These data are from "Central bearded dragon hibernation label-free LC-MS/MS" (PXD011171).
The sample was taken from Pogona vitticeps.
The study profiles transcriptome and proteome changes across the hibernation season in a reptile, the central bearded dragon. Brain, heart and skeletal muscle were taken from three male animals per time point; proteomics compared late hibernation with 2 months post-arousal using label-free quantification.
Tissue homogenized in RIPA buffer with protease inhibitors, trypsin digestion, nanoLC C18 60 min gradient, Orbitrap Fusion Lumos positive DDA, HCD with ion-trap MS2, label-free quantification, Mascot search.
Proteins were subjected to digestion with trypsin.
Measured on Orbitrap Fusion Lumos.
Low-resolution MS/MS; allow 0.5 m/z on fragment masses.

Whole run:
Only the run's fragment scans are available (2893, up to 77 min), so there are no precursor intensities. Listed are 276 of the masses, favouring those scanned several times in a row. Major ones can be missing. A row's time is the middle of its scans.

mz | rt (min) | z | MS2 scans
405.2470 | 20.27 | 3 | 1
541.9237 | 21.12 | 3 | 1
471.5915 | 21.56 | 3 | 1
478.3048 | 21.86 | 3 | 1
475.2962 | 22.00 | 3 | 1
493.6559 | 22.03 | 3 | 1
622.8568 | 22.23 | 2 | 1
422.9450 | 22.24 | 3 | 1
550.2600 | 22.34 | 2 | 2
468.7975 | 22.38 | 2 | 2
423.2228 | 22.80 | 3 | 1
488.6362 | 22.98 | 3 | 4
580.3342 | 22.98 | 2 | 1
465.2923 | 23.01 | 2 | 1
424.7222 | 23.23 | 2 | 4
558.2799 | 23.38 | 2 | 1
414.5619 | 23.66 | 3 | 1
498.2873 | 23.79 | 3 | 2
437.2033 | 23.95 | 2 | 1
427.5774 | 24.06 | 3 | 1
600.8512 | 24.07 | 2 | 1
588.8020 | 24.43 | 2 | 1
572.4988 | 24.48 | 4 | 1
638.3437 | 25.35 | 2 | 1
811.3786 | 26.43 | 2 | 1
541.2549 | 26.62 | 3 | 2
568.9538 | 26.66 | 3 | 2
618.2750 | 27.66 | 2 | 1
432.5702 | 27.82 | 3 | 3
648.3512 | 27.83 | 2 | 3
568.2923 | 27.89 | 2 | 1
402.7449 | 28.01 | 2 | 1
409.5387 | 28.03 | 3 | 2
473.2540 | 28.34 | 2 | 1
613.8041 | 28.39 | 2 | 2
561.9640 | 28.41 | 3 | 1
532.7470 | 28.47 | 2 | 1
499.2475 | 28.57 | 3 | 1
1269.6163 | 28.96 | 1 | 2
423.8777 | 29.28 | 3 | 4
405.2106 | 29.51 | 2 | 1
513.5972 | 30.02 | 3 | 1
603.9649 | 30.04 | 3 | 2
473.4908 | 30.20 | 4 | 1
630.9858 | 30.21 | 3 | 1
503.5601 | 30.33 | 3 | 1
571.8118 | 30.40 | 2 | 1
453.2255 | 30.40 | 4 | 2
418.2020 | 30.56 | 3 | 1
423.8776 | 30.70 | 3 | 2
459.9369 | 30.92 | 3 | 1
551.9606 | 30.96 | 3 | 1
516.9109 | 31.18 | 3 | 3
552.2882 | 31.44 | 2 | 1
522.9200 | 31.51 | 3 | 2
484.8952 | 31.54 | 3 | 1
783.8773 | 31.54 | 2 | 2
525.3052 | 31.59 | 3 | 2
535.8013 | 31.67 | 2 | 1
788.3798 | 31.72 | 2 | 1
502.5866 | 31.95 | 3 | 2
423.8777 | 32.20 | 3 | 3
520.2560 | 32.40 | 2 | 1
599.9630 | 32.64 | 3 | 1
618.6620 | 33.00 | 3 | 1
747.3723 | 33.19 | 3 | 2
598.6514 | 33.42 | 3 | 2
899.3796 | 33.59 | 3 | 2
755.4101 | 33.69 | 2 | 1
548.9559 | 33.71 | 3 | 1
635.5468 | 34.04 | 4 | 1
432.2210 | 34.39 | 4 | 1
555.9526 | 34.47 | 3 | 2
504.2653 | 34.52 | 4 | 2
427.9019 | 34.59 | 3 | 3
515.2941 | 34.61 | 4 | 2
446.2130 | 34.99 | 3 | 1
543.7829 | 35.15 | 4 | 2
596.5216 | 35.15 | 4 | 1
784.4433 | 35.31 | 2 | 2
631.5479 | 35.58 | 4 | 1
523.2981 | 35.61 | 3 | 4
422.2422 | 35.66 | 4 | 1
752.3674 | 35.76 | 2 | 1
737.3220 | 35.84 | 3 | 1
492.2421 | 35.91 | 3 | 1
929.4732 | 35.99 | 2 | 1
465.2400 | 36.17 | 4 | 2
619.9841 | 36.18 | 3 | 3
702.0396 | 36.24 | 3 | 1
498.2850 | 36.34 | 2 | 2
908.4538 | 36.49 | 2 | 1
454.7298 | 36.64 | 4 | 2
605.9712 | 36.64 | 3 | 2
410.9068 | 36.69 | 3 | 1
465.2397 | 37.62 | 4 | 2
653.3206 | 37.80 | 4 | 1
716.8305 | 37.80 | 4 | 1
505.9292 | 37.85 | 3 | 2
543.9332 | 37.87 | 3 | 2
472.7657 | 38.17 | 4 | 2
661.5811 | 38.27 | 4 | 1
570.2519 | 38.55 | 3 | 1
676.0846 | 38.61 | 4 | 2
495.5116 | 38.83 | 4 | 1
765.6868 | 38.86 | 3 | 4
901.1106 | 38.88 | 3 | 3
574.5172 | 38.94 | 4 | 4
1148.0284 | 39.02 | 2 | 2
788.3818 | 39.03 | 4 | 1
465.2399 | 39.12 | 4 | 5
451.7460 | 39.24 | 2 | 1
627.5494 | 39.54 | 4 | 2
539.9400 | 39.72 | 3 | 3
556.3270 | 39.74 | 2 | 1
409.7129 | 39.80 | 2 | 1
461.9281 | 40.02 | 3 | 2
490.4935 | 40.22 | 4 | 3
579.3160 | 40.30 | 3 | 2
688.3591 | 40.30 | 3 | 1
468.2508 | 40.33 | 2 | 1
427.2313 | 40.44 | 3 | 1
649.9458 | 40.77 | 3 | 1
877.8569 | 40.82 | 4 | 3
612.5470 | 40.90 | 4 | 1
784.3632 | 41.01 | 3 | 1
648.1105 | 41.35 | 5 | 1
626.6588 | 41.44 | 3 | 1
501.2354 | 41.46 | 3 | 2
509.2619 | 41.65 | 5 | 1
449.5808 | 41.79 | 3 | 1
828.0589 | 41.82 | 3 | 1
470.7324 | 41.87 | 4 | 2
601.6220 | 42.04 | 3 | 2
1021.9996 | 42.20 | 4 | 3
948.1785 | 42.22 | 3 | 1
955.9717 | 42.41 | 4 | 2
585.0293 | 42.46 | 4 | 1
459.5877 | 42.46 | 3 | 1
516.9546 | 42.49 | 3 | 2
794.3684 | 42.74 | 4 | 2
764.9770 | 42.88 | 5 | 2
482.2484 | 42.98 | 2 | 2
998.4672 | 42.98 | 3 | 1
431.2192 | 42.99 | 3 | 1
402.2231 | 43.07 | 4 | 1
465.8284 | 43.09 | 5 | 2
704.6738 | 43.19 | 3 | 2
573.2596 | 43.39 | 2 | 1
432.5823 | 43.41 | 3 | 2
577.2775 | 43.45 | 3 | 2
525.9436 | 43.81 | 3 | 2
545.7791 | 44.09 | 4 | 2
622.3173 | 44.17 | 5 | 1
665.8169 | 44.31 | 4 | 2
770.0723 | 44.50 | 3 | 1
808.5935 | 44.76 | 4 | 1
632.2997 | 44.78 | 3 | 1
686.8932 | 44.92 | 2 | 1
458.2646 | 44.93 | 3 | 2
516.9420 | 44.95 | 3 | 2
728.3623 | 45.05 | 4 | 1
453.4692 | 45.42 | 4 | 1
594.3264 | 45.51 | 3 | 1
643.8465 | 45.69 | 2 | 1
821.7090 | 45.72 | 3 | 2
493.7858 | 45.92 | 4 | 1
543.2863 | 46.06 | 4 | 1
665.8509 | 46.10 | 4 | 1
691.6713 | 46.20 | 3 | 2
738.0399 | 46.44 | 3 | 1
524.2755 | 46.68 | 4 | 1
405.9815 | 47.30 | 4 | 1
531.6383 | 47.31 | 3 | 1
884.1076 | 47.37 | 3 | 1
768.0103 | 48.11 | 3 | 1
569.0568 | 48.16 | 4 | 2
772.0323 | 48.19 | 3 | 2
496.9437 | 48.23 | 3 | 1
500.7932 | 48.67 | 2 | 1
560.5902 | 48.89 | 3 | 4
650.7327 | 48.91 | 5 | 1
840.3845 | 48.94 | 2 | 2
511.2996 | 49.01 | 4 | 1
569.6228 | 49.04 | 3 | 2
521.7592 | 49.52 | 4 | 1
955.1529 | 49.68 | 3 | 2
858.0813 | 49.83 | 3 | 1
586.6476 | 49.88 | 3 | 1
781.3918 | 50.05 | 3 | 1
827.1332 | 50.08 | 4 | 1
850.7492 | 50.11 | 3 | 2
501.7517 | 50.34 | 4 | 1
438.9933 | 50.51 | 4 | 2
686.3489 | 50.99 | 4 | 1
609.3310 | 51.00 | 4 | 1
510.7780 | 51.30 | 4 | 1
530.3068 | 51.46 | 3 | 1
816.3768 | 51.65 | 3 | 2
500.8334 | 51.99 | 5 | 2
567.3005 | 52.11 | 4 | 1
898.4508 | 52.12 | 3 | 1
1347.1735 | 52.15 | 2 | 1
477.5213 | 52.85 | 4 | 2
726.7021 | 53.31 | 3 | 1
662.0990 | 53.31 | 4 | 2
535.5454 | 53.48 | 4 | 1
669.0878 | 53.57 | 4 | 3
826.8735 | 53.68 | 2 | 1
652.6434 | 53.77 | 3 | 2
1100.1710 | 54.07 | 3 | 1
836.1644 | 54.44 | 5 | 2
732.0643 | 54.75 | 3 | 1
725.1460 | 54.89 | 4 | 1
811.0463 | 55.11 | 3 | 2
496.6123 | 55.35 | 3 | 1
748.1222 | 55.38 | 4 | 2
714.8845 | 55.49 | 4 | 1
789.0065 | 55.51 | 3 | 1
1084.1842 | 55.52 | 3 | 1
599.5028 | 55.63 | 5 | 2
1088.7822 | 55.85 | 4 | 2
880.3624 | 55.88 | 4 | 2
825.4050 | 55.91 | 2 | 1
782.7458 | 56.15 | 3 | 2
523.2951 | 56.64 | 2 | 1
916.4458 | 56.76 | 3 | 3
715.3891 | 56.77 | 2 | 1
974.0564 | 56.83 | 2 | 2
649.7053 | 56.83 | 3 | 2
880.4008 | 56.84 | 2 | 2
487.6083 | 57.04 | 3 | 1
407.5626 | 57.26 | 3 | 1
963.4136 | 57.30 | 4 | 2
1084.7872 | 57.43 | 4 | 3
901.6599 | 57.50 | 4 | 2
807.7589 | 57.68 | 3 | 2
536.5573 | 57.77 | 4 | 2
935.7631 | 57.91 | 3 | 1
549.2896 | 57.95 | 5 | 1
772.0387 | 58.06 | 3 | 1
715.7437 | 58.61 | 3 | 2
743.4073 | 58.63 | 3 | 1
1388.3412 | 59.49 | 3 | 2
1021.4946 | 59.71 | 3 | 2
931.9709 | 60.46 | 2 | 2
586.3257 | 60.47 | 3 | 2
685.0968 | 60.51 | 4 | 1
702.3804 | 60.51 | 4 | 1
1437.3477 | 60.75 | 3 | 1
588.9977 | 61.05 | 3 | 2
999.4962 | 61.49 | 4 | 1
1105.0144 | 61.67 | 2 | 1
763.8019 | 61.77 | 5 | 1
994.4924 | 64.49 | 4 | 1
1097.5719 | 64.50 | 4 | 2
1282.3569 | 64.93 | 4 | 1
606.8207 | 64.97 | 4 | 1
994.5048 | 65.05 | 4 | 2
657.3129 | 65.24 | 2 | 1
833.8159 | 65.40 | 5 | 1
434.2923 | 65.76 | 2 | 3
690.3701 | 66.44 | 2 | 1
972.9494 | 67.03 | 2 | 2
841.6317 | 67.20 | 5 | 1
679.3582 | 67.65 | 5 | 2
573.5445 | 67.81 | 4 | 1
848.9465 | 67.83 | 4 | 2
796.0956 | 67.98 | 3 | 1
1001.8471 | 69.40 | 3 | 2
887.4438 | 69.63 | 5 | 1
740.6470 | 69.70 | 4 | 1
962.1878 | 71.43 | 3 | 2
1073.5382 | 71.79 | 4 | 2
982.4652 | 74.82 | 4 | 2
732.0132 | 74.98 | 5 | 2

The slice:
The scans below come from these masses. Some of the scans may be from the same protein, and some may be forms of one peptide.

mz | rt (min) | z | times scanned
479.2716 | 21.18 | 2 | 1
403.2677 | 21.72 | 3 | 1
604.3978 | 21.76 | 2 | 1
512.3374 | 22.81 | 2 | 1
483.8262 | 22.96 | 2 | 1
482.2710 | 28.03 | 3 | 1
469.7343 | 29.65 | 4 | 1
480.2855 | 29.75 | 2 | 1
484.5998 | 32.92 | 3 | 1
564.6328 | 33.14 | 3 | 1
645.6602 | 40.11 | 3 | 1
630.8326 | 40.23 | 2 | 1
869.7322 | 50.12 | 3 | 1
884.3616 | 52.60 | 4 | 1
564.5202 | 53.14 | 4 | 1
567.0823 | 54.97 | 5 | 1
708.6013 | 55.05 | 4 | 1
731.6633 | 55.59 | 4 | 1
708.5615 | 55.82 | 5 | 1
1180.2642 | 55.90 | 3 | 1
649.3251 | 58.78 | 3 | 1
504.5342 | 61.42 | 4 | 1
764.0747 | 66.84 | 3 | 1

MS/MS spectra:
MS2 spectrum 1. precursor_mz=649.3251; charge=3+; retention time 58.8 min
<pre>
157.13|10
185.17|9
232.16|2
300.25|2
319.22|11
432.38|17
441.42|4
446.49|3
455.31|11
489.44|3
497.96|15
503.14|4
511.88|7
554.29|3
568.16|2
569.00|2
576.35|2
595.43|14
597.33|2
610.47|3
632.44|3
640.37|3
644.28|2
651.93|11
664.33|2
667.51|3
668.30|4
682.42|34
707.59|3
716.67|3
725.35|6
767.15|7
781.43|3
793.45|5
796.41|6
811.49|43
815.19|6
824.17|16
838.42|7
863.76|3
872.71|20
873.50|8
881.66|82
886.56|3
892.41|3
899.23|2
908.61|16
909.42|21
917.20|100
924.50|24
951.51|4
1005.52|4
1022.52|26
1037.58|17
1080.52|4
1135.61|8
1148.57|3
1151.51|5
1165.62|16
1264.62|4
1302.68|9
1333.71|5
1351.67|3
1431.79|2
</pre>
Annotation: no ion series assigned
Assignment: not identified

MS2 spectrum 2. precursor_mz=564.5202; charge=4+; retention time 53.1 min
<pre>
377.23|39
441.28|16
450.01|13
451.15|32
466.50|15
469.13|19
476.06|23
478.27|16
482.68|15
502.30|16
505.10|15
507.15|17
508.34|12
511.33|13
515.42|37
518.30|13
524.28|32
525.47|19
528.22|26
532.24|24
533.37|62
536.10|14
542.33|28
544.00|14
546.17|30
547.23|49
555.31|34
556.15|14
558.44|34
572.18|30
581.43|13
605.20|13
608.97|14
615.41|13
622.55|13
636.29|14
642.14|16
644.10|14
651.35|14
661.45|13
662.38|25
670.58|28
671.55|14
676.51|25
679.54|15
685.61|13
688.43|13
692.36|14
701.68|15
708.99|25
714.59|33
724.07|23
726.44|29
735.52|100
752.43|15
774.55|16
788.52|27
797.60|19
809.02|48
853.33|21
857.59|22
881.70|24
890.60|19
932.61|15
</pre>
Annotation:
377.23 y3
533.37 y5
662.38 y6
735.52 y12²⁺
809.02 y13²⁺
857.59 y14²⁺
572.18 y14³⁺
542.33 b5
724.07 b12²⁺
797.60 b13²⁺
890.60 b15²⁺
524.28 b5-H2O
Assignment: EVKGQPFEDRMEFEGVMAR
Assignment confidence: 99%
From: Supervillin isoform X1 (SVIL, A0ABM5GN89)

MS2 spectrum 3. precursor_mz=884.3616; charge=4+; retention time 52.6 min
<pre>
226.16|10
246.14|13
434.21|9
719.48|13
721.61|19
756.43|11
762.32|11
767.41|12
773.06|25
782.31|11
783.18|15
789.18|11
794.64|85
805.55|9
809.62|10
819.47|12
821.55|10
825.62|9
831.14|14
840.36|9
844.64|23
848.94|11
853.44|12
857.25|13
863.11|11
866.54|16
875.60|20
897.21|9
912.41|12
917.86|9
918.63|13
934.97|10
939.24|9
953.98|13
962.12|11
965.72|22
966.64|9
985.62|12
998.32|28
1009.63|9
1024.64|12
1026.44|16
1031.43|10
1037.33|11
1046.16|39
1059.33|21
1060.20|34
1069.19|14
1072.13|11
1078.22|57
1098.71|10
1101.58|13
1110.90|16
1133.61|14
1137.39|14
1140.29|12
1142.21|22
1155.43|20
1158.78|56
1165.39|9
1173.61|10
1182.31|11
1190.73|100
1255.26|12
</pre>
Annotation:
985.62 y8
721.61 y11²⁺
844.64 y13²⁺
917.86 y14²⁺
1078.22 y16²⁺
1142.21 y17²⁺
1190.73 y18²⁺
1255.26 y19²⁺
434.21 b3
783.18 b6
912.41 b7
1026.44 b8
1155.43 b9
1137.39 b9-H2O
246.14 a2
998.32 y15²⁺ or a8
Assignment: C(cam)LC(cam)FSDENEPQC(cam)C(cam)M(ox)MDNWRPC(cam)QPLKSR
Assignment confidence: 65%
Close rivals: C(cam)LC(cam)FSDENEPQC(cam)C(cam)MM(ox)DNWRPC(cam)QPLKSR (confidence 25%)
From: Carbonic anhydrase (LOC110086873, A0A6J0UUZ8)

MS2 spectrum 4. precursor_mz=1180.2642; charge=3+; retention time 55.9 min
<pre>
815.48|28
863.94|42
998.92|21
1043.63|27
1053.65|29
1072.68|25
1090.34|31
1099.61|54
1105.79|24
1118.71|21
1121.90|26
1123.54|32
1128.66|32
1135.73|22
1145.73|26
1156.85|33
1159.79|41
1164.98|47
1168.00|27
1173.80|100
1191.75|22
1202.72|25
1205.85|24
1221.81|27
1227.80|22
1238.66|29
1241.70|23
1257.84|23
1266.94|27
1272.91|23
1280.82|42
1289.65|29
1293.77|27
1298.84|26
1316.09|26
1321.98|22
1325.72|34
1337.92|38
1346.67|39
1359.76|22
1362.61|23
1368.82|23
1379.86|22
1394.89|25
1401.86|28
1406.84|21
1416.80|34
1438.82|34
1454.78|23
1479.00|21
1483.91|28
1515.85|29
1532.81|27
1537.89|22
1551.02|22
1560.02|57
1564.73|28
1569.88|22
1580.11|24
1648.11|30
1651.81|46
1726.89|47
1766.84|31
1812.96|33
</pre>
Annotation:
815.48 y7
1128.66 y11
1227.80 y12
1532.81 y15
1726.89 y17
863.94 y17²⁺
1159.79 y21²⁺
1266.94 y23²⁺
1316.09 y24²⁺
1564.73 y29²⁺
1221.81 b13
1368.82 b14
1812.96 b17
1362.61 b27²⁺
1454.78 b29²⁺
1580.11 b31²⁺
1289.65 b25-H2O²⁺
1043.63 b20-H2O²⁺ or y29³⁺
1053.65 y10-H2O or b31³⁺
1099.61 y31³⁺ or b32³⁺
1156.85 b22²⁺ or y33³⁺
1298.84 y13 or b25²⁺
1515.85 b15 or y28²⁺
1648.11 y31²⁺ or b32²⁺
Assignment: ATAPAPAKSIVVDFFHC(cam)PPPHAVGQGAPSLHHPQ
Assignment confidence: 90%
From: Hemopexin (HPX, A0ABM5FVJ0)

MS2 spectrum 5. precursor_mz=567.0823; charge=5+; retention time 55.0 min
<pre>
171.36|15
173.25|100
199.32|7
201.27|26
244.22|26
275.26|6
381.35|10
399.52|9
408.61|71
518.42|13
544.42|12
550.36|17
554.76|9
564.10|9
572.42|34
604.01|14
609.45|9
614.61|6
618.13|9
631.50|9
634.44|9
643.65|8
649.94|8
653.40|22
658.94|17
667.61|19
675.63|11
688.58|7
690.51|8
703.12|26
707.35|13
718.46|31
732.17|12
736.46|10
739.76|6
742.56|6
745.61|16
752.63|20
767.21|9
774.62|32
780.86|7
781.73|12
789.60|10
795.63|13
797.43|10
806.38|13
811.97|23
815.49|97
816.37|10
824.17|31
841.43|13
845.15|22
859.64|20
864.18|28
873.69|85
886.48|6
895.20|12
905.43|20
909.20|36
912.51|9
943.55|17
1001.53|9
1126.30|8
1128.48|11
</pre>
Relative to scan 4, the neutral mass is about 707.40 Da lighter. Recurring here: scan 4's y7, y11 and y17²⁺.
Annotation:
244.22 y2
518.42 y4
631.50 y5
718.46 y6
815.49 y7
408.61 y7²⁺
886.48 y8
943.55 y9
1128.48 y11
614.61 y12²⁺
649.94 y13²⁺
767.21 y15²⁺
864.18 y17²⁺
675.63 y19³⁺
845.15 y23³⁺
201.27 b2
173.25 a2
381.35 y3 or b4-H2O
816.37 y7 iso1
Assignment: SIVVDFFHC(cam)PPPHAVGQGAPSLHHPQ
Assignment confidence: 99%
From: Hemopexin (HPX, A0ABM5FVJ0)

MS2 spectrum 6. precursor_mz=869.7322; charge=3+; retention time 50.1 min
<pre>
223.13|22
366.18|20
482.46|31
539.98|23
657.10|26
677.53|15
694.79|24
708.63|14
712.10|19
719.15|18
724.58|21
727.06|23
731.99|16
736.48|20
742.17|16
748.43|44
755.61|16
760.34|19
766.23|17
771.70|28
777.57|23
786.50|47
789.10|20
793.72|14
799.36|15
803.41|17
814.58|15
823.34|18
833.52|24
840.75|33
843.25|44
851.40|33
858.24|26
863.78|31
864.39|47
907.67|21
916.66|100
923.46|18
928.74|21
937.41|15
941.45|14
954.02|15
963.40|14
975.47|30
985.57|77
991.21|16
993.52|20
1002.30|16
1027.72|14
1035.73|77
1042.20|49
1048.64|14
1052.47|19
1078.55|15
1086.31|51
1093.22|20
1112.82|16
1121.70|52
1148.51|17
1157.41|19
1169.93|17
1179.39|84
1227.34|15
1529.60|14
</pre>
Annotation:
963.40 y7
482.46 y7²⁺
1078.55 y8
539.98 y8²⁺
677.53 y10²⁺
843.25 y13²⁺
916.66 y14²⁺
657.10 y15³⁺
1035.73 y16²⁺
1086.31 y17²⁺
724.58 y17³⁺
1121.70 y18²⁺
1179.39 y19²⁺
786.50 y19³⁺
840.75 y20³⁺
366.18 b3
923.46 b8
1052.47 b9
1529.60 b13
833.52 y6-NH3
907.67 y14-H2O²⁺
1048.64 b18-H2O²⁺
223.13 a2
863.78 parent-H2O³⁺
Assignment: SYDATTHFETTC(cam)DDIKDIYRR
Assignment confidence: 99%
From: Rab GDP dissociation inhibitor (GDI1, A0A6J0TM46)

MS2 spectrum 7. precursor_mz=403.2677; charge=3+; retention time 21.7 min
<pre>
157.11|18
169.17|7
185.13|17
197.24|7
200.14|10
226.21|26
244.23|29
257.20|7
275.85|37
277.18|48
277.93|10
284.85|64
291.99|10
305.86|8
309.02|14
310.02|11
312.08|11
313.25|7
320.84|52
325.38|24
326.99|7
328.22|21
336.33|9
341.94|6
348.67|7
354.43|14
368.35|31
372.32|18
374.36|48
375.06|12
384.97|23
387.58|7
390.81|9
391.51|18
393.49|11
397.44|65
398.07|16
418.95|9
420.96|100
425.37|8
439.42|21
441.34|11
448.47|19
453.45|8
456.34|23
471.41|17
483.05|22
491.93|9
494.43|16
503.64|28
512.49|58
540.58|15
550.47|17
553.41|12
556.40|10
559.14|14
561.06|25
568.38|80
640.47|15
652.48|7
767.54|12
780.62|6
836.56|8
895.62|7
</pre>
Annotation:
244.23 y2
372.32 y3
471.41 y4
568.38 y5
284.85 y5²⁺
767.54 y7
895.62 y8
448.47 y8²⁺
512.49 y9²⁺
341.94 y9³⁺
561.06 y10²⁺
374.36 y10³⁺
185.13 b2
313.25 b3
441.34 b4
640.47 b6
320.84 b6²⁺
836.56 b8
418.95 b8²⁺
483.05 b9²⁺
226.21 y2-H2O
157.11 a2 or b3²⁺
397.44 parent-H2O³⁺
Assignment: SPKKAKPVKPK
Assignment confidence: 99%
From: Histone H1.4 (H1-4, A0A6J0T843)

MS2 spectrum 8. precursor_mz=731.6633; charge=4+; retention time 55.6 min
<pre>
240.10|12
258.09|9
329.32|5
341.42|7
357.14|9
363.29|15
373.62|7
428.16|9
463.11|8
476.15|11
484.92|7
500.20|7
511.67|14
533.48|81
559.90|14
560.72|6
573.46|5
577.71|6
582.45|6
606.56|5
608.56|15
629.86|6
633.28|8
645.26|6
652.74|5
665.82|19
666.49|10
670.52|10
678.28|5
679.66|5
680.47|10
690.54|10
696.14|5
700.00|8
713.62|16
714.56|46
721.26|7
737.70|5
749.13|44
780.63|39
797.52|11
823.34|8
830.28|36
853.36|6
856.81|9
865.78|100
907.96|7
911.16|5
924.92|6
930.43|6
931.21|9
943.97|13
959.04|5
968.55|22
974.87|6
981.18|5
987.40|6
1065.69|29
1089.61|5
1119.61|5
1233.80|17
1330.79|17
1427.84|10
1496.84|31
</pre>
Annotation:
645.26 y5
968.55 y8
484.92 y8²⁺
1065.69 y9
533.48 y9²⁺
1233.80 y11
1330.79 y12
665.82 y12²⁺
1427.84 y13
714.56 y13²⁺
633.28 b7
463.11 b10²⁺
511.67 b11²⁺
559.90 b12²⁺
608.56 b13²⁺
713.62 b15²⁺
476.15 b15³⁺
1496.84 b16
749.13 b16²⁺
1119.61 y10-NH3
240.10 b3-NH3
797.52 b17²⁺ or y15-H2O²⁺
Assignment: KAGAPHAPPPPPPPLAPPPAPPLINENLR
Assignment confidence: 90%
From: Leiomodin-1 (LMOD1, A0A6J0ST44)

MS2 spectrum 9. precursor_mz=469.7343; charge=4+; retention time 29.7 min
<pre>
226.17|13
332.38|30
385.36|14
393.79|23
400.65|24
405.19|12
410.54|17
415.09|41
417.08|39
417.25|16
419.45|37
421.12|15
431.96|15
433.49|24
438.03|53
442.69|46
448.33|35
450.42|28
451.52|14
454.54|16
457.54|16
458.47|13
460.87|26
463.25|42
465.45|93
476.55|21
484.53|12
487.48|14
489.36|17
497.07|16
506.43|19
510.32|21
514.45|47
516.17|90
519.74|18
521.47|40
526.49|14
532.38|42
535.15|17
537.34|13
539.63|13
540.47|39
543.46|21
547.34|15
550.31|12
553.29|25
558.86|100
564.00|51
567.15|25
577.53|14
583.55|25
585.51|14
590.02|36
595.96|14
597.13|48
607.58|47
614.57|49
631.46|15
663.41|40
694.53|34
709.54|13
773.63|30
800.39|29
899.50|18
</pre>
Annotation: no ion series assigned
Assignment: none found

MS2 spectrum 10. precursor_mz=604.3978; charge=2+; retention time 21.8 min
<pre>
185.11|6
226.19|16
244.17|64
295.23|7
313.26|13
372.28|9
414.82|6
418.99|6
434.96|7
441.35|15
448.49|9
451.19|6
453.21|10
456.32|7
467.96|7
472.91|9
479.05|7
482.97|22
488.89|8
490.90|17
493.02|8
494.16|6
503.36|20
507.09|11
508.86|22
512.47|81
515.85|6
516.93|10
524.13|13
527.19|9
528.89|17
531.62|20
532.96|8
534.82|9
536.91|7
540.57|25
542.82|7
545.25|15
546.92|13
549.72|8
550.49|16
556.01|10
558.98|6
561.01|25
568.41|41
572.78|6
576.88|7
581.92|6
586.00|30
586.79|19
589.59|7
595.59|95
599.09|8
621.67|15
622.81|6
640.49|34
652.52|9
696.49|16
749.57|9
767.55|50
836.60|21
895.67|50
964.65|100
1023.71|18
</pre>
Same neutral mass as scan 7, in a different charge state and at about the same time. Shared peaks include scan 7's b9²⁺, y2, y3, y5, y7, y8, y8²⁺ and y10²⁺.
Annotation:
244.17 y2
372.28 y3
568.41 y5
696.49 y6
767.55 y7
895.67 y8
448.49 y8²⁺
1023.71 y9
561.01 y10²⁺
185.11 b2
313.26 b3
441.35 b4
640.49 b6
836.60 b8
964.65 b9
482.97 b9²⁺
531.62 b10²⁺
226.19 y2-H2O
749.57 y7-H2O
295.23 b3-H2O
512.47 y9²⁺ or b5
595.59 parent-H2O²⁺
Assignment: SPKKAKPVKPK
Assignment confidence: 99%
From: Histone H1.4 (H1-4, A0A6J0T843)

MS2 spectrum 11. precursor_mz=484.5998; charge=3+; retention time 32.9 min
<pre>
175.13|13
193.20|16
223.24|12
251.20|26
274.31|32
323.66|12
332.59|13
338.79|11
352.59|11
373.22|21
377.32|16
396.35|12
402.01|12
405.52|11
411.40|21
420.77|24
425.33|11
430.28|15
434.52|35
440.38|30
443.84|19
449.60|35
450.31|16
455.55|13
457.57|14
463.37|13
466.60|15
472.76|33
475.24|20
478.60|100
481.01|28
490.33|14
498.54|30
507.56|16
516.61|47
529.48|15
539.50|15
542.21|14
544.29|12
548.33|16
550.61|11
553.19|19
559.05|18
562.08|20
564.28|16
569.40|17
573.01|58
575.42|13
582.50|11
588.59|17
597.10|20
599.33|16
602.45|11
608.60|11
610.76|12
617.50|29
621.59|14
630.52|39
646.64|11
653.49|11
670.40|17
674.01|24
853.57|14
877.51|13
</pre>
Annotation:
193.20 y2
877.51 y8
251.20 b2
575.42 b5
481.01 b8²⁺
516.61 b9²⁺
573.01 b10²⁺
630.52 b11²⁺
674.01 b12²⁺
449.60 b12³⁺
223.24 a2
478.60 parent-H2O³⁺
Assignment: HLKPVEQKAIDSS
Assignment confidence: 99%
From: Large ribosomal subunit protein uL30m (MRPL30, A0A6J0UMI7)

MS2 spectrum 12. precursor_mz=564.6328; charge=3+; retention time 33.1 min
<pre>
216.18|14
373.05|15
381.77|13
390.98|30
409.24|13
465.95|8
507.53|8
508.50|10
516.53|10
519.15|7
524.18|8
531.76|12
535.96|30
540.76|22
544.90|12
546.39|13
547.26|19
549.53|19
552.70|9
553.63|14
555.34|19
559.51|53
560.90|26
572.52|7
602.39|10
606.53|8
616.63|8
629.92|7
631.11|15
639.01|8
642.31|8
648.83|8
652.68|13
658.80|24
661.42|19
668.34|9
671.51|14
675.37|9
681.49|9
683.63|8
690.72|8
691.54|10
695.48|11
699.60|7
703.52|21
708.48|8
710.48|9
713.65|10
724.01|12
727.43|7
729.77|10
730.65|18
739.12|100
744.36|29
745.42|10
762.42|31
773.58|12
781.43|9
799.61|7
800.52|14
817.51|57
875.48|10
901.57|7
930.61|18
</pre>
Annotation:
602.39 y5
703.52 y6
817.51 y7
409.24 y7²⁺
930.61 y8
465.95 y8²⁺
516.53 y9²⁺
631.11 y11²⁺
695.48 y12²⁺
739.12 y13²⁺
535.96 y14³⁺
216.18 b2
661.42 b6
762.42 b7
381.77 b7²⁺
875.48 b8
724.01 b13²⁺
773.58 b14²⁺
799.61 y7-H2O
800.52 y7-NH3
507.53 y9-H2O²⁺
744.36 b7-H2O
745.42 b7-H2O iso1
Assignment: SKSENDTINTEKVVK
Assignment confidence: 99%
From: Sorbin and SH3 domain-containing protein 1 isoform X1 (SORBS1, A0ABM5FZZ8)

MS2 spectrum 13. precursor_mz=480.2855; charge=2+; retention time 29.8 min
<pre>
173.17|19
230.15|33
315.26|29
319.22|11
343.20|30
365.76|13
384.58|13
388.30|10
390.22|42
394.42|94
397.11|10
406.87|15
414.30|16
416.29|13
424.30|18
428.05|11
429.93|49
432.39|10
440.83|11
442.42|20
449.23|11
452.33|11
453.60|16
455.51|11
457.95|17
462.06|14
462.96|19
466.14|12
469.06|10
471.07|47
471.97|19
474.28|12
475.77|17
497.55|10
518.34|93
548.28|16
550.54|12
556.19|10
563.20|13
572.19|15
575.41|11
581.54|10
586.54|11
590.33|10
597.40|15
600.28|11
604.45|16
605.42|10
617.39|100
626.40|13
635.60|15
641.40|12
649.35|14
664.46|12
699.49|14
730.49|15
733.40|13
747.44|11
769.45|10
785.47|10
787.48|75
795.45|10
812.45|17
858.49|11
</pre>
Annotation:
319.22 y3
390.22 y4
518.34 y5
617.39 y6
730.49 y7
365.76 y7²⁺
787.48 y8
394.42 y8²⁺
858.49 y9
429.93 y9²⁺
173.17 b2
230.15 b3
343.20 b4
641.40 b7
785.47 b9
424.30 b5-H2O
315.26 a4
471.07 parent-H2O²⁺
Assignment: TAGLVKASGR
Assignment confidence: 99%
From: Inter-alpha-trypsin inhibitor heavy chain H3 (LOC110080622, A0ABM5FCM8)

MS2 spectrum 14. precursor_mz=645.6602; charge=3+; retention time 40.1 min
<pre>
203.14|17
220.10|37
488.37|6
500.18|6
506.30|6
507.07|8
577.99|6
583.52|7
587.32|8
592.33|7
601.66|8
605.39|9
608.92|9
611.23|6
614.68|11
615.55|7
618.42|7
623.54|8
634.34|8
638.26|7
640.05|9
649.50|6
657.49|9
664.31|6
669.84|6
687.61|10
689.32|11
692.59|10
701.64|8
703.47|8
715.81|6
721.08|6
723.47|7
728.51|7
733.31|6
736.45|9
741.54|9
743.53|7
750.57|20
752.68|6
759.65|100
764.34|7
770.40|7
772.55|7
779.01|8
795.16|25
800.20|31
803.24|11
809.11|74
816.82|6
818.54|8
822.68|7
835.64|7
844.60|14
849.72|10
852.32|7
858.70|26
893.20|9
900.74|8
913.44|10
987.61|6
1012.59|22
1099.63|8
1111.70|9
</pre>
Annotation:
220.10 y2
500.18 b4
913.44 b8
1012.59 b9
1099.63 b10
614.68 b11²⁺
759.65 b14²⁺
809.11 b15²⁺
858.70 b16²⁺
203.14 y2-NH3
689.32 y7-H2O
750.57 b14-H2O²⁺
893.20 b17-H2O²⁺
800.20 b7 or b15-H2O²⁺
640.05 parent-H2O³⁺
Assignment: IETRDGKLVSESSDVVSN
Assignment confidence: 99%
From: Keratin, type II cytoskeletal 8 (LOC110071118, A0A6J0SDP8) (or a close relative)

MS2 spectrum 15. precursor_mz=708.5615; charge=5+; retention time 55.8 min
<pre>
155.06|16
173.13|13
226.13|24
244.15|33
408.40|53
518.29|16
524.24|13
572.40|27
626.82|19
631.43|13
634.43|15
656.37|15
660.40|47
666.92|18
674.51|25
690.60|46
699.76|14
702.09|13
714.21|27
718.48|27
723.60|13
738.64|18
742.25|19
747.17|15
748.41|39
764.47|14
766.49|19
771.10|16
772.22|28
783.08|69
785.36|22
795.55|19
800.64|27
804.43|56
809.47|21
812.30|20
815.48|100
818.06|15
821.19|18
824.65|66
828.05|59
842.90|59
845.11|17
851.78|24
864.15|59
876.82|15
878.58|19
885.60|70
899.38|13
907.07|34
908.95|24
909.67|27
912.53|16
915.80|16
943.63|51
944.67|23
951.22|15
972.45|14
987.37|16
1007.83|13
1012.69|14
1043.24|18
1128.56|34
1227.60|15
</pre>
The same neutral mass as scan 4, at another charge and at about the same time. Shared peaks include scan 4's y7, y11, y12 and y17²⁺.
Annotation:
518.29 y4
631.43 y5
815.48 y7
408.40 y7²⁺
943.63 y9
1128.56 y11
1227.60 y12
864.15 y17²⁺
1012.69 y19²⁺
845.11 y23³⁺
915.80 y25³⁺
987.37 y27³⁺
173.13 b2
795.55 b9
907.07 b17²⁺
804.43 b23³⁺
885.60 b26³⁺
155.06 b2-H2O
226.13 b3-H2O or y2-H2O
244.15 y2 or b3
718.48 y6 or y14²⁺
944.67 y9 iso1
Assignment: ATAPAPAKSIVVDFFHC(cam)PPPHAVGQGAPSLHHPQ
Assignment confidence: 99%
From: Hemopexin (HPX, A0ABM5FVJ0)

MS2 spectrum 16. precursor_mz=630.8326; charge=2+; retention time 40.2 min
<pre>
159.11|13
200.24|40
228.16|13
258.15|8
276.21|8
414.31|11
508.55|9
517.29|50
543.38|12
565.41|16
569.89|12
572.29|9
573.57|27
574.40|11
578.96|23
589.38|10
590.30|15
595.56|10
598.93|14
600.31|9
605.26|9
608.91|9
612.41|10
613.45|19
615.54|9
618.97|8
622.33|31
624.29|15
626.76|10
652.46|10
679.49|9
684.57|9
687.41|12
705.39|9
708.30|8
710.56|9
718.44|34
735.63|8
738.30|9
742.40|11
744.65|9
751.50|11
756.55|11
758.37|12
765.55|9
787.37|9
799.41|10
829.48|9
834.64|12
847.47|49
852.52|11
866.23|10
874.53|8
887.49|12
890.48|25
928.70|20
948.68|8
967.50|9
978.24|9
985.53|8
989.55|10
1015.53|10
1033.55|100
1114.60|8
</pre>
Annotation: no ion series assigned
Assignment: unassigned

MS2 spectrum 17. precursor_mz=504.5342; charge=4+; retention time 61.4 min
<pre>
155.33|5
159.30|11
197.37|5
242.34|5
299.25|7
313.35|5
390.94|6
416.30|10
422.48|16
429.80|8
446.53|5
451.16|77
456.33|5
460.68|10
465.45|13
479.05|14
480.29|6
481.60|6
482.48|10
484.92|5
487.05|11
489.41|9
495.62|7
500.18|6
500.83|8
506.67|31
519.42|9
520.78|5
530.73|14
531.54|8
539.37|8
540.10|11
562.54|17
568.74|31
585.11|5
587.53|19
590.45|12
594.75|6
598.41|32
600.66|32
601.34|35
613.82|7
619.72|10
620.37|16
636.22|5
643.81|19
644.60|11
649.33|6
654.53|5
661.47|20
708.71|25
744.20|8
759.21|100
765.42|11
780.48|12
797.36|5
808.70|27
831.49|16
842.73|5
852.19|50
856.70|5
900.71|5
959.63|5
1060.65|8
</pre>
Annotation:
519.42 y4
590.45 y5
661.47 y6
831.49 y8
416.30 y8²⁺
959.63 y9
1060.65 y10
530.73 y10²⁺
587.53 y11²⁺
643.81 y12²⁺
429.80 y12³⁺
708.71 y13²⁺
759.21 y14²⁺
506.67 y14³⁺
808.70 y15²⁺
852.19 y16²⁺
568.74 y16³⁺
900.71 y17²⁺
159.30 b2
313.35 b4
842.73 b9
856.70 b18²⁺
600.66 b7 or y17³⁺
Assignment: ASGPSVTELLTKAVAASKER
Assignment confidence: 99%
From: Histone H1.4 (H1-4, A0A6J0T843)

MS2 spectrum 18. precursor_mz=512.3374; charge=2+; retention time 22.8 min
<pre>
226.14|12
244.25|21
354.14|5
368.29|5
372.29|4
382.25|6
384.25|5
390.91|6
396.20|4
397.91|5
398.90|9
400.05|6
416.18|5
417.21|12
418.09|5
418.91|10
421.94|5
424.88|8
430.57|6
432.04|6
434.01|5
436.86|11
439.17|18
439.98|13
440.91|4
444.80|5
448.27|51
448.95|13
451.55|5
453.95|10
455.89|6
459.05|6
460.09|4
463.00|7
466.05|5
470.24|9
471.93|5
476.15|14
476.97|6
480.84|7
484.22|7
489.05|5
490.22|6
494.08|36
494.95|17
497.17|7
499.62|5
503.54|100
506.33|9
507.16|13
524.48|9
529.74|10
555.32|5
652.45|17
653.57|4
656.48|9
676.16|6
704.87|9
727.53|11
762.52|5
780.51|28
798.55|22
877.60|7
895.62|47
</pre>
Annotation:
244.25 y2
372.29 y3
656.48 y6
727.53 y7
798.55 y8
895.62 y9
448.27 y9²⁺
226.14 b2
368.29 b4
524.48 b6
652.45 b7
780.51 b8
877.60 b9
506.33 b6-H2O
762.52 b8-H2O
503.54 parent-H2O²⁺
653.57 b7 iso1
Assignment: KPAAGVKKPK
Assignment confidence: 99%
From: Histone H1.4 (H1-4, A0A6J0T843)

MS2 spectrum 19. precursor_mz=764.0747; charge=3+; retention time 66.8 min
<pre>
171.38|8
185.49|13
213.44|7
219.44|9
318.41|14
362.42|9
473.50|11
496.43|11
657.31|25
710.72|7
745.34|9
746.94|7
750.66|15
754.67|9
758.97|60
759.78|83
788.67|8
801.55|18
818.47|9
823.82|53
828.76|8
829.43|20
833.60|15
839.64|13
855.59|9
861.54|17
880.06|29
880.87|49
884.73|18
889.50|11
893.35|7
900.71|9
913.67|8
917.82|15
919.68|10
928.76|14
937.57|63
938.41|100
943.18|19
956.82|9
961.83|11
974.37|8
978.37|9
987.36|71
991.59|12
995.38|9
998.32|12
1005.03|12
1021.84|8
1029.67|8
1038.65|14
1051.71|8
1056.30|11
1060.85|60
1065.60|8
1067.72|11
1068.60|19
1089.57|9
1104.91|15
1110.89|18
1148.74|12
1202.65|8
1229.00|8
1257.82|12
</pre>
Annotation:
991.59 y8
496.43 y8²⁺
710.72 y12²⁺
758.97 y13²⁺
823.82 y14²⁺
880.06 y15²⁺
937.57 y16²⁺
987.36 y17²⁺
1060.85 y18²⁺
1089.57 y9-NH3
1051.71 y18-H2O²⁺
919.68 b17-H2O²⁺
928.76 b17²⁺ or y16-H2O²⁺
Assignment: AVFVDLEPTVIDEIRTGPYR
Assignment confidence: 90%
From: Tubulin alpha chain (TUBA4A, A0A6J0THA7)

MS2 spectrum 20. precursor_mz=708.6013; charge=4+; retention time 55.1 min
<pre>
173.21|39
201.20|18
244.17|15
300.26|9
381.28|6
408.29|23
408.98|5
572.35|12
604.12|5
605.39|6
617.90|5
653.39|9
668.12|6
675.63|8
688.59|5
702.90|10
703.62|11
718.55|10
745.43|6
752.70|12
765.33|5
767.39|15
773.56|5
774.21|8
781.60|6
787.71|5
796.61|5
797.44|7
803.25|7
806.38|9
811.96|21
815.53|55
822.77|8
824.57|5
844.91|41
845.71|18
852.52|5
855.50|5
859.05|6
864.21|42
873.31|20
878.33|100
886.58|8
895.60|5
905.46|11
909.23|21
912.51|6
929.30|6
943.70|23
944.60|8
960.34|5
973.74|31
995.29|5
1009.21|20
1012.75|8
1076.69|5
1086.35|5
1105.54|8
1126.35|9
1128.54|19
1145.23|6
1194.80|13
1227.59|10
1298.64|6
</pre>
Same neutral mass as scan 5, at another charge and at about the same time. Shared peaks include that scan's y7, y7²⁺, y8, y9, y11, y17²⁺, y19³⁺ and y23³⁺.
Annotation:
244.17 y2
815.53 y7
408.29 y7²⁺
886.58 y8
943.70 y9
1128.54 y11
1227.59 y12
1298.64 y13
864.21 y17²⁺
1012.75 y19²⁺
675.63 y19³⁺
1086.35 y20²⁺
773.56 y21³⁺
844.91 y23³⁺
201.20 b2
300.26 b3
1105.54 b9
803.25 b14²⁺
852.52 b15²⁺
973.74 b18²⁺
1009.21 b19²⁺
797.44 y7-H2O
173.21 a2
718.55 y6 or y14²⁺
767.39 b13²⁺ or y15²⁺
811.96 y22³⁺ or b23-H2O³⁺
944.60 y9 iso1
Assignment: SIVVDFFHC(cam)PPPHAVGQGAPSLHHPQ
Assignment confidence: 99%
From: Hemopexin (HPX, A0ABM5FVJ0)

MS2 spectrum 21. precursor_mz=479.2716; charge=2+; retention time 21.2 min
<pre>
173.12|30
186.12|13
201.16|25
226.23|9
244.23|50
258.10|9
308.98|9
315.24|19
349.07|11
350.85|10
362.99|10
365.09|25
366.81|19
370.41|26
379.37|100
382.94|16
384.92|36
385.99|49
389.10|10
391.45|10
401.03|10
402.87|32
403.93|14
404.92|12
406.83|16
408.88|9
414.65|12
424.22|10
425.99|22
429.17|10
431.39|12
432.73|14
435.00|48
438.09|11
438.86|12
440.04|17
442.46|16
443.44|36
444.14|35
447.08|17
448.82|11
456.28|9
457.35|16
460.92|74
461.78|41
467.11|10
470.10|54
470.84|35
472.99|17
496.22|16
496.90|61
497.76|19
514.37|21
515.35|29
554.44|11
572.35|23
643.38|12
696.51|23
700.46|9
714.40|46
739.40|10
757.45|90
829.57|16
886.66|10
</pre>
Annotation:
244.23 y2
315.24 y3
443.44 y4
572.35 y5
700.46 y6
350.85 y6²⁺
757.45 y7
379.37 y7²⁺
886.66 y8
201.16 b2
258.10 b3
515.35 b5
643.38 b6
714.40 b7
226.23 y2-H2O
173.12 a2
470.10 parent-H2O²⁺
Assignment: AEGKEKAPK
Assignment confidence: 99%
From: Histone H1.4 (H1-4, A0A6J0T843)

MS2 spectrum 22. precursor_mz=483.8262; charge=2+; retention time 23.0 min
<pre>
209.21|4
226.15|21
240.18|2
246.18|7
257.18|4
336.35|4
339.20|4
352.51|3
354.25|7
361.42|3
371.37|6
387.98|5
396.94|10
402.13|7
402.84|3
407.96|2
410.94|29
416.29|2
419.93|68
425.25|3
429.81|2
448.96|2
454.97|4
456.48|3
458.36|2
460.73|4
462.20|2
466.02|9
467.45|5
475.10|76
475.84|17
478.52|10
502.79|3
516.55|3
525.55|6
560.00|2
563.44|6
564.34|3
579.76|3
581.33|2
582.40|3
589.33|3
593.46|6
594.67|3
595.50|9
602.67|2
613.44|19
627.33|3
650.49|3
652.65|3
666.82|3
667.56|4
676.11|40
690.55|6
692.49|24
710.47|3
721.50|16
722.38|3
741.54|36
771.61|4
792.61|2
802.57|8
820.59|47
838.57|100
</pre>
Annotation:
246.18 y2
613.44 y6
741.54 y7
838.57 y8
419.93 y8²⁺
226.15 b2
354.25 b3
650.49 b6
721.50 b7
820.59 b8
410.94 b8²⁺
209.21 b2-NH3
336.35 b3-H2O
802.57 b8-H2O
792.61 a8
475.10 parent-H2O²⁺
722.38 b7 iso1
Assignment: KPKKPAAVK
Assignment confidence: 90%
From: Histone H1.4 (H1-4, A0A6J0T843)

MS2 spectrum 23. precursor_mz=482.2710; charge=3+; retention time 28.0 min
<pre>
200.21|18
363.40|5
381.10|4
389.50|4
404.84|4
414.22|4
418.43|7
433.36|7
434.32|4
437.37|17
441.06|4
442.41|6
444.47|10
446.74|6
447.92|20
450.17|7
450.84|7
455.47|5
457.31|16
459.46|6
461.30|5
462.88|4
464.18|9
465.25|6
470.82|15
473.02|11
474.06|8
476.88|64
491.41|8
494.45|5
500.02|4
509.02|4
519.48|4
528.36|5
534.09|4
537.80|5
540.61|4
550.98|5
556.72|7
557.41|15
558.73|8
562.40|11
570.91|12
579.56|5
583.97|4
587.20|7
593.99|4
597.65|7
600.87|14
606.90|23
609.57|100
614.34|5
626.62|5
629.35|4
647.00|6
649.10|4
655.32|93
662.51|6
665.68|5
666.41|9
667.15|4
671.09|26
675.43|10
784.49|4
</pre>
Annotation:
363.40 y3
491.41 y4
562.40 y5
609.57 y11²⁺
444.47 y12³⁺
457.31 b4
784.49 b7
200.21 a2
Assignment: NITQRGNVAKTSR
Assignment confidence: 99%
From: Stress-associated endoplasmic reticulum protein (SERP1, A0A6J0SV51)

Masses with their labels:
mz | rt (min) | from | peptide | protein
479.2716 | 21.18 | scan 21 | AEGKEKAPK | H1-4
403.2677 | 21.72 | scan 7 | SPKKAKPVKPK | H1-4
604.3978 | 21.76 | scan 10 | SPKKAKPVKPK | H1-4
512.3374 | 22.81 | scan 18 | KPAAGVKKPK | H1-4
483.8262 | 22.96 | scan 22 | KPKKPAAVK | H1-4
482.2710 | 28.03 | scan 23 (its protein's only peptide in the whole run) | NITQRGNVAKTSR | SERP1 (rests on one peptide)
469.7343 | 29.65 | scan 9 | not assigned | -
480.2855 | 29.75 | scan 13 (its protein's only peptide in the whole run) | TAGLVKASGR | Inter-alpha-trypsin inhibitor heavy chain H3 (A0ABM5FCM8) (rests on one peptide)
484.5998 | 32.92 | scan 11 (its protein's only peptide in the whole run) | HLKPVEQKAIDSS | MRPL30 (rests on one peptide)
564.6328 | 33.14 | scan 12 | SKSENDTINTEKVVK | SORBS1
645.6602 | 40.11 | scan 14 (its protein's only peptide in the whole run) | IETRDGKLVSESSDVVSN | Keratin, type II cytoskeletal 8 (A0A6J0SDP8) (or a close relative) (rests on one peptide)
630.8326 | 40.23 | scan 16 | not assigned | -
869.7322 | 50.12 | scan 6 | SYDATTHFETTC(cam)DDIKDIYRR | GDI1
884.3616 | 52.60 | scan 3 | C(cam)LC(cam)FSDENEPQC(cam)C(cam)M(ox)MDNWRPC(cam)QPLKSR (site uncertain) | Carbonic anhydrase (A0A6J0UUZ8)
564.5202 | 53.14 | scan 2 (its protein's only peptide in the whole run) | EVKGQPFEDRMEFEGVMAR | SVIL (rests on one peptide)
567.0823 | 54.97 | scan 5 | SIVVDFFHC(cam)PPPHAVGQGAPSLHHPQ | HPX
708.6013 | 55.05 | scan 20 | SIVVDFFHC(cam)PPPHAVGQGAPSLHHPQ | HPX
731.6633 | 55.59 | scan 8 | KAGAPHAPPPPPPPLAPPPAPPLINENLR | LMOD1
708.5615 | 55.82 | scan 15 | ATAPAPAKSIVVDFFHC(cam)PPPHAVGQGAPSLHHPQ | HPX
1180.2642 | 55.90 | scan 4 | ATAPAPAKSIVVDFFHC(cam)PPPHAVGQGAPSLHHPQ | HPX
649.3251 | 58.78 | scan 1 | not assigned | -
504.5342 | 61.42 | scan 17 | ASGPSVTELLTKAVAASKER | H1-4
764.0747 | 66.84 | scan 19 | AVFVDLEPTVIDEIRTGPYR | TUBA4A

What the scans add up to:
- Scans 4, 5, 15 and 20: 2 peptides of Hemopexin (HPX, A0ABM5FVJ0). These scans cover residues 437-470 of its 470 residues.
- Scans 7, 10, 17, 18, 21 and 22: 5 peptides of Histone H1.4 (H1-4, A0A6J0T843). These scans cover residues 37-56, 113-121, 134-143, 155-163 and 168-178 of its 215 residues.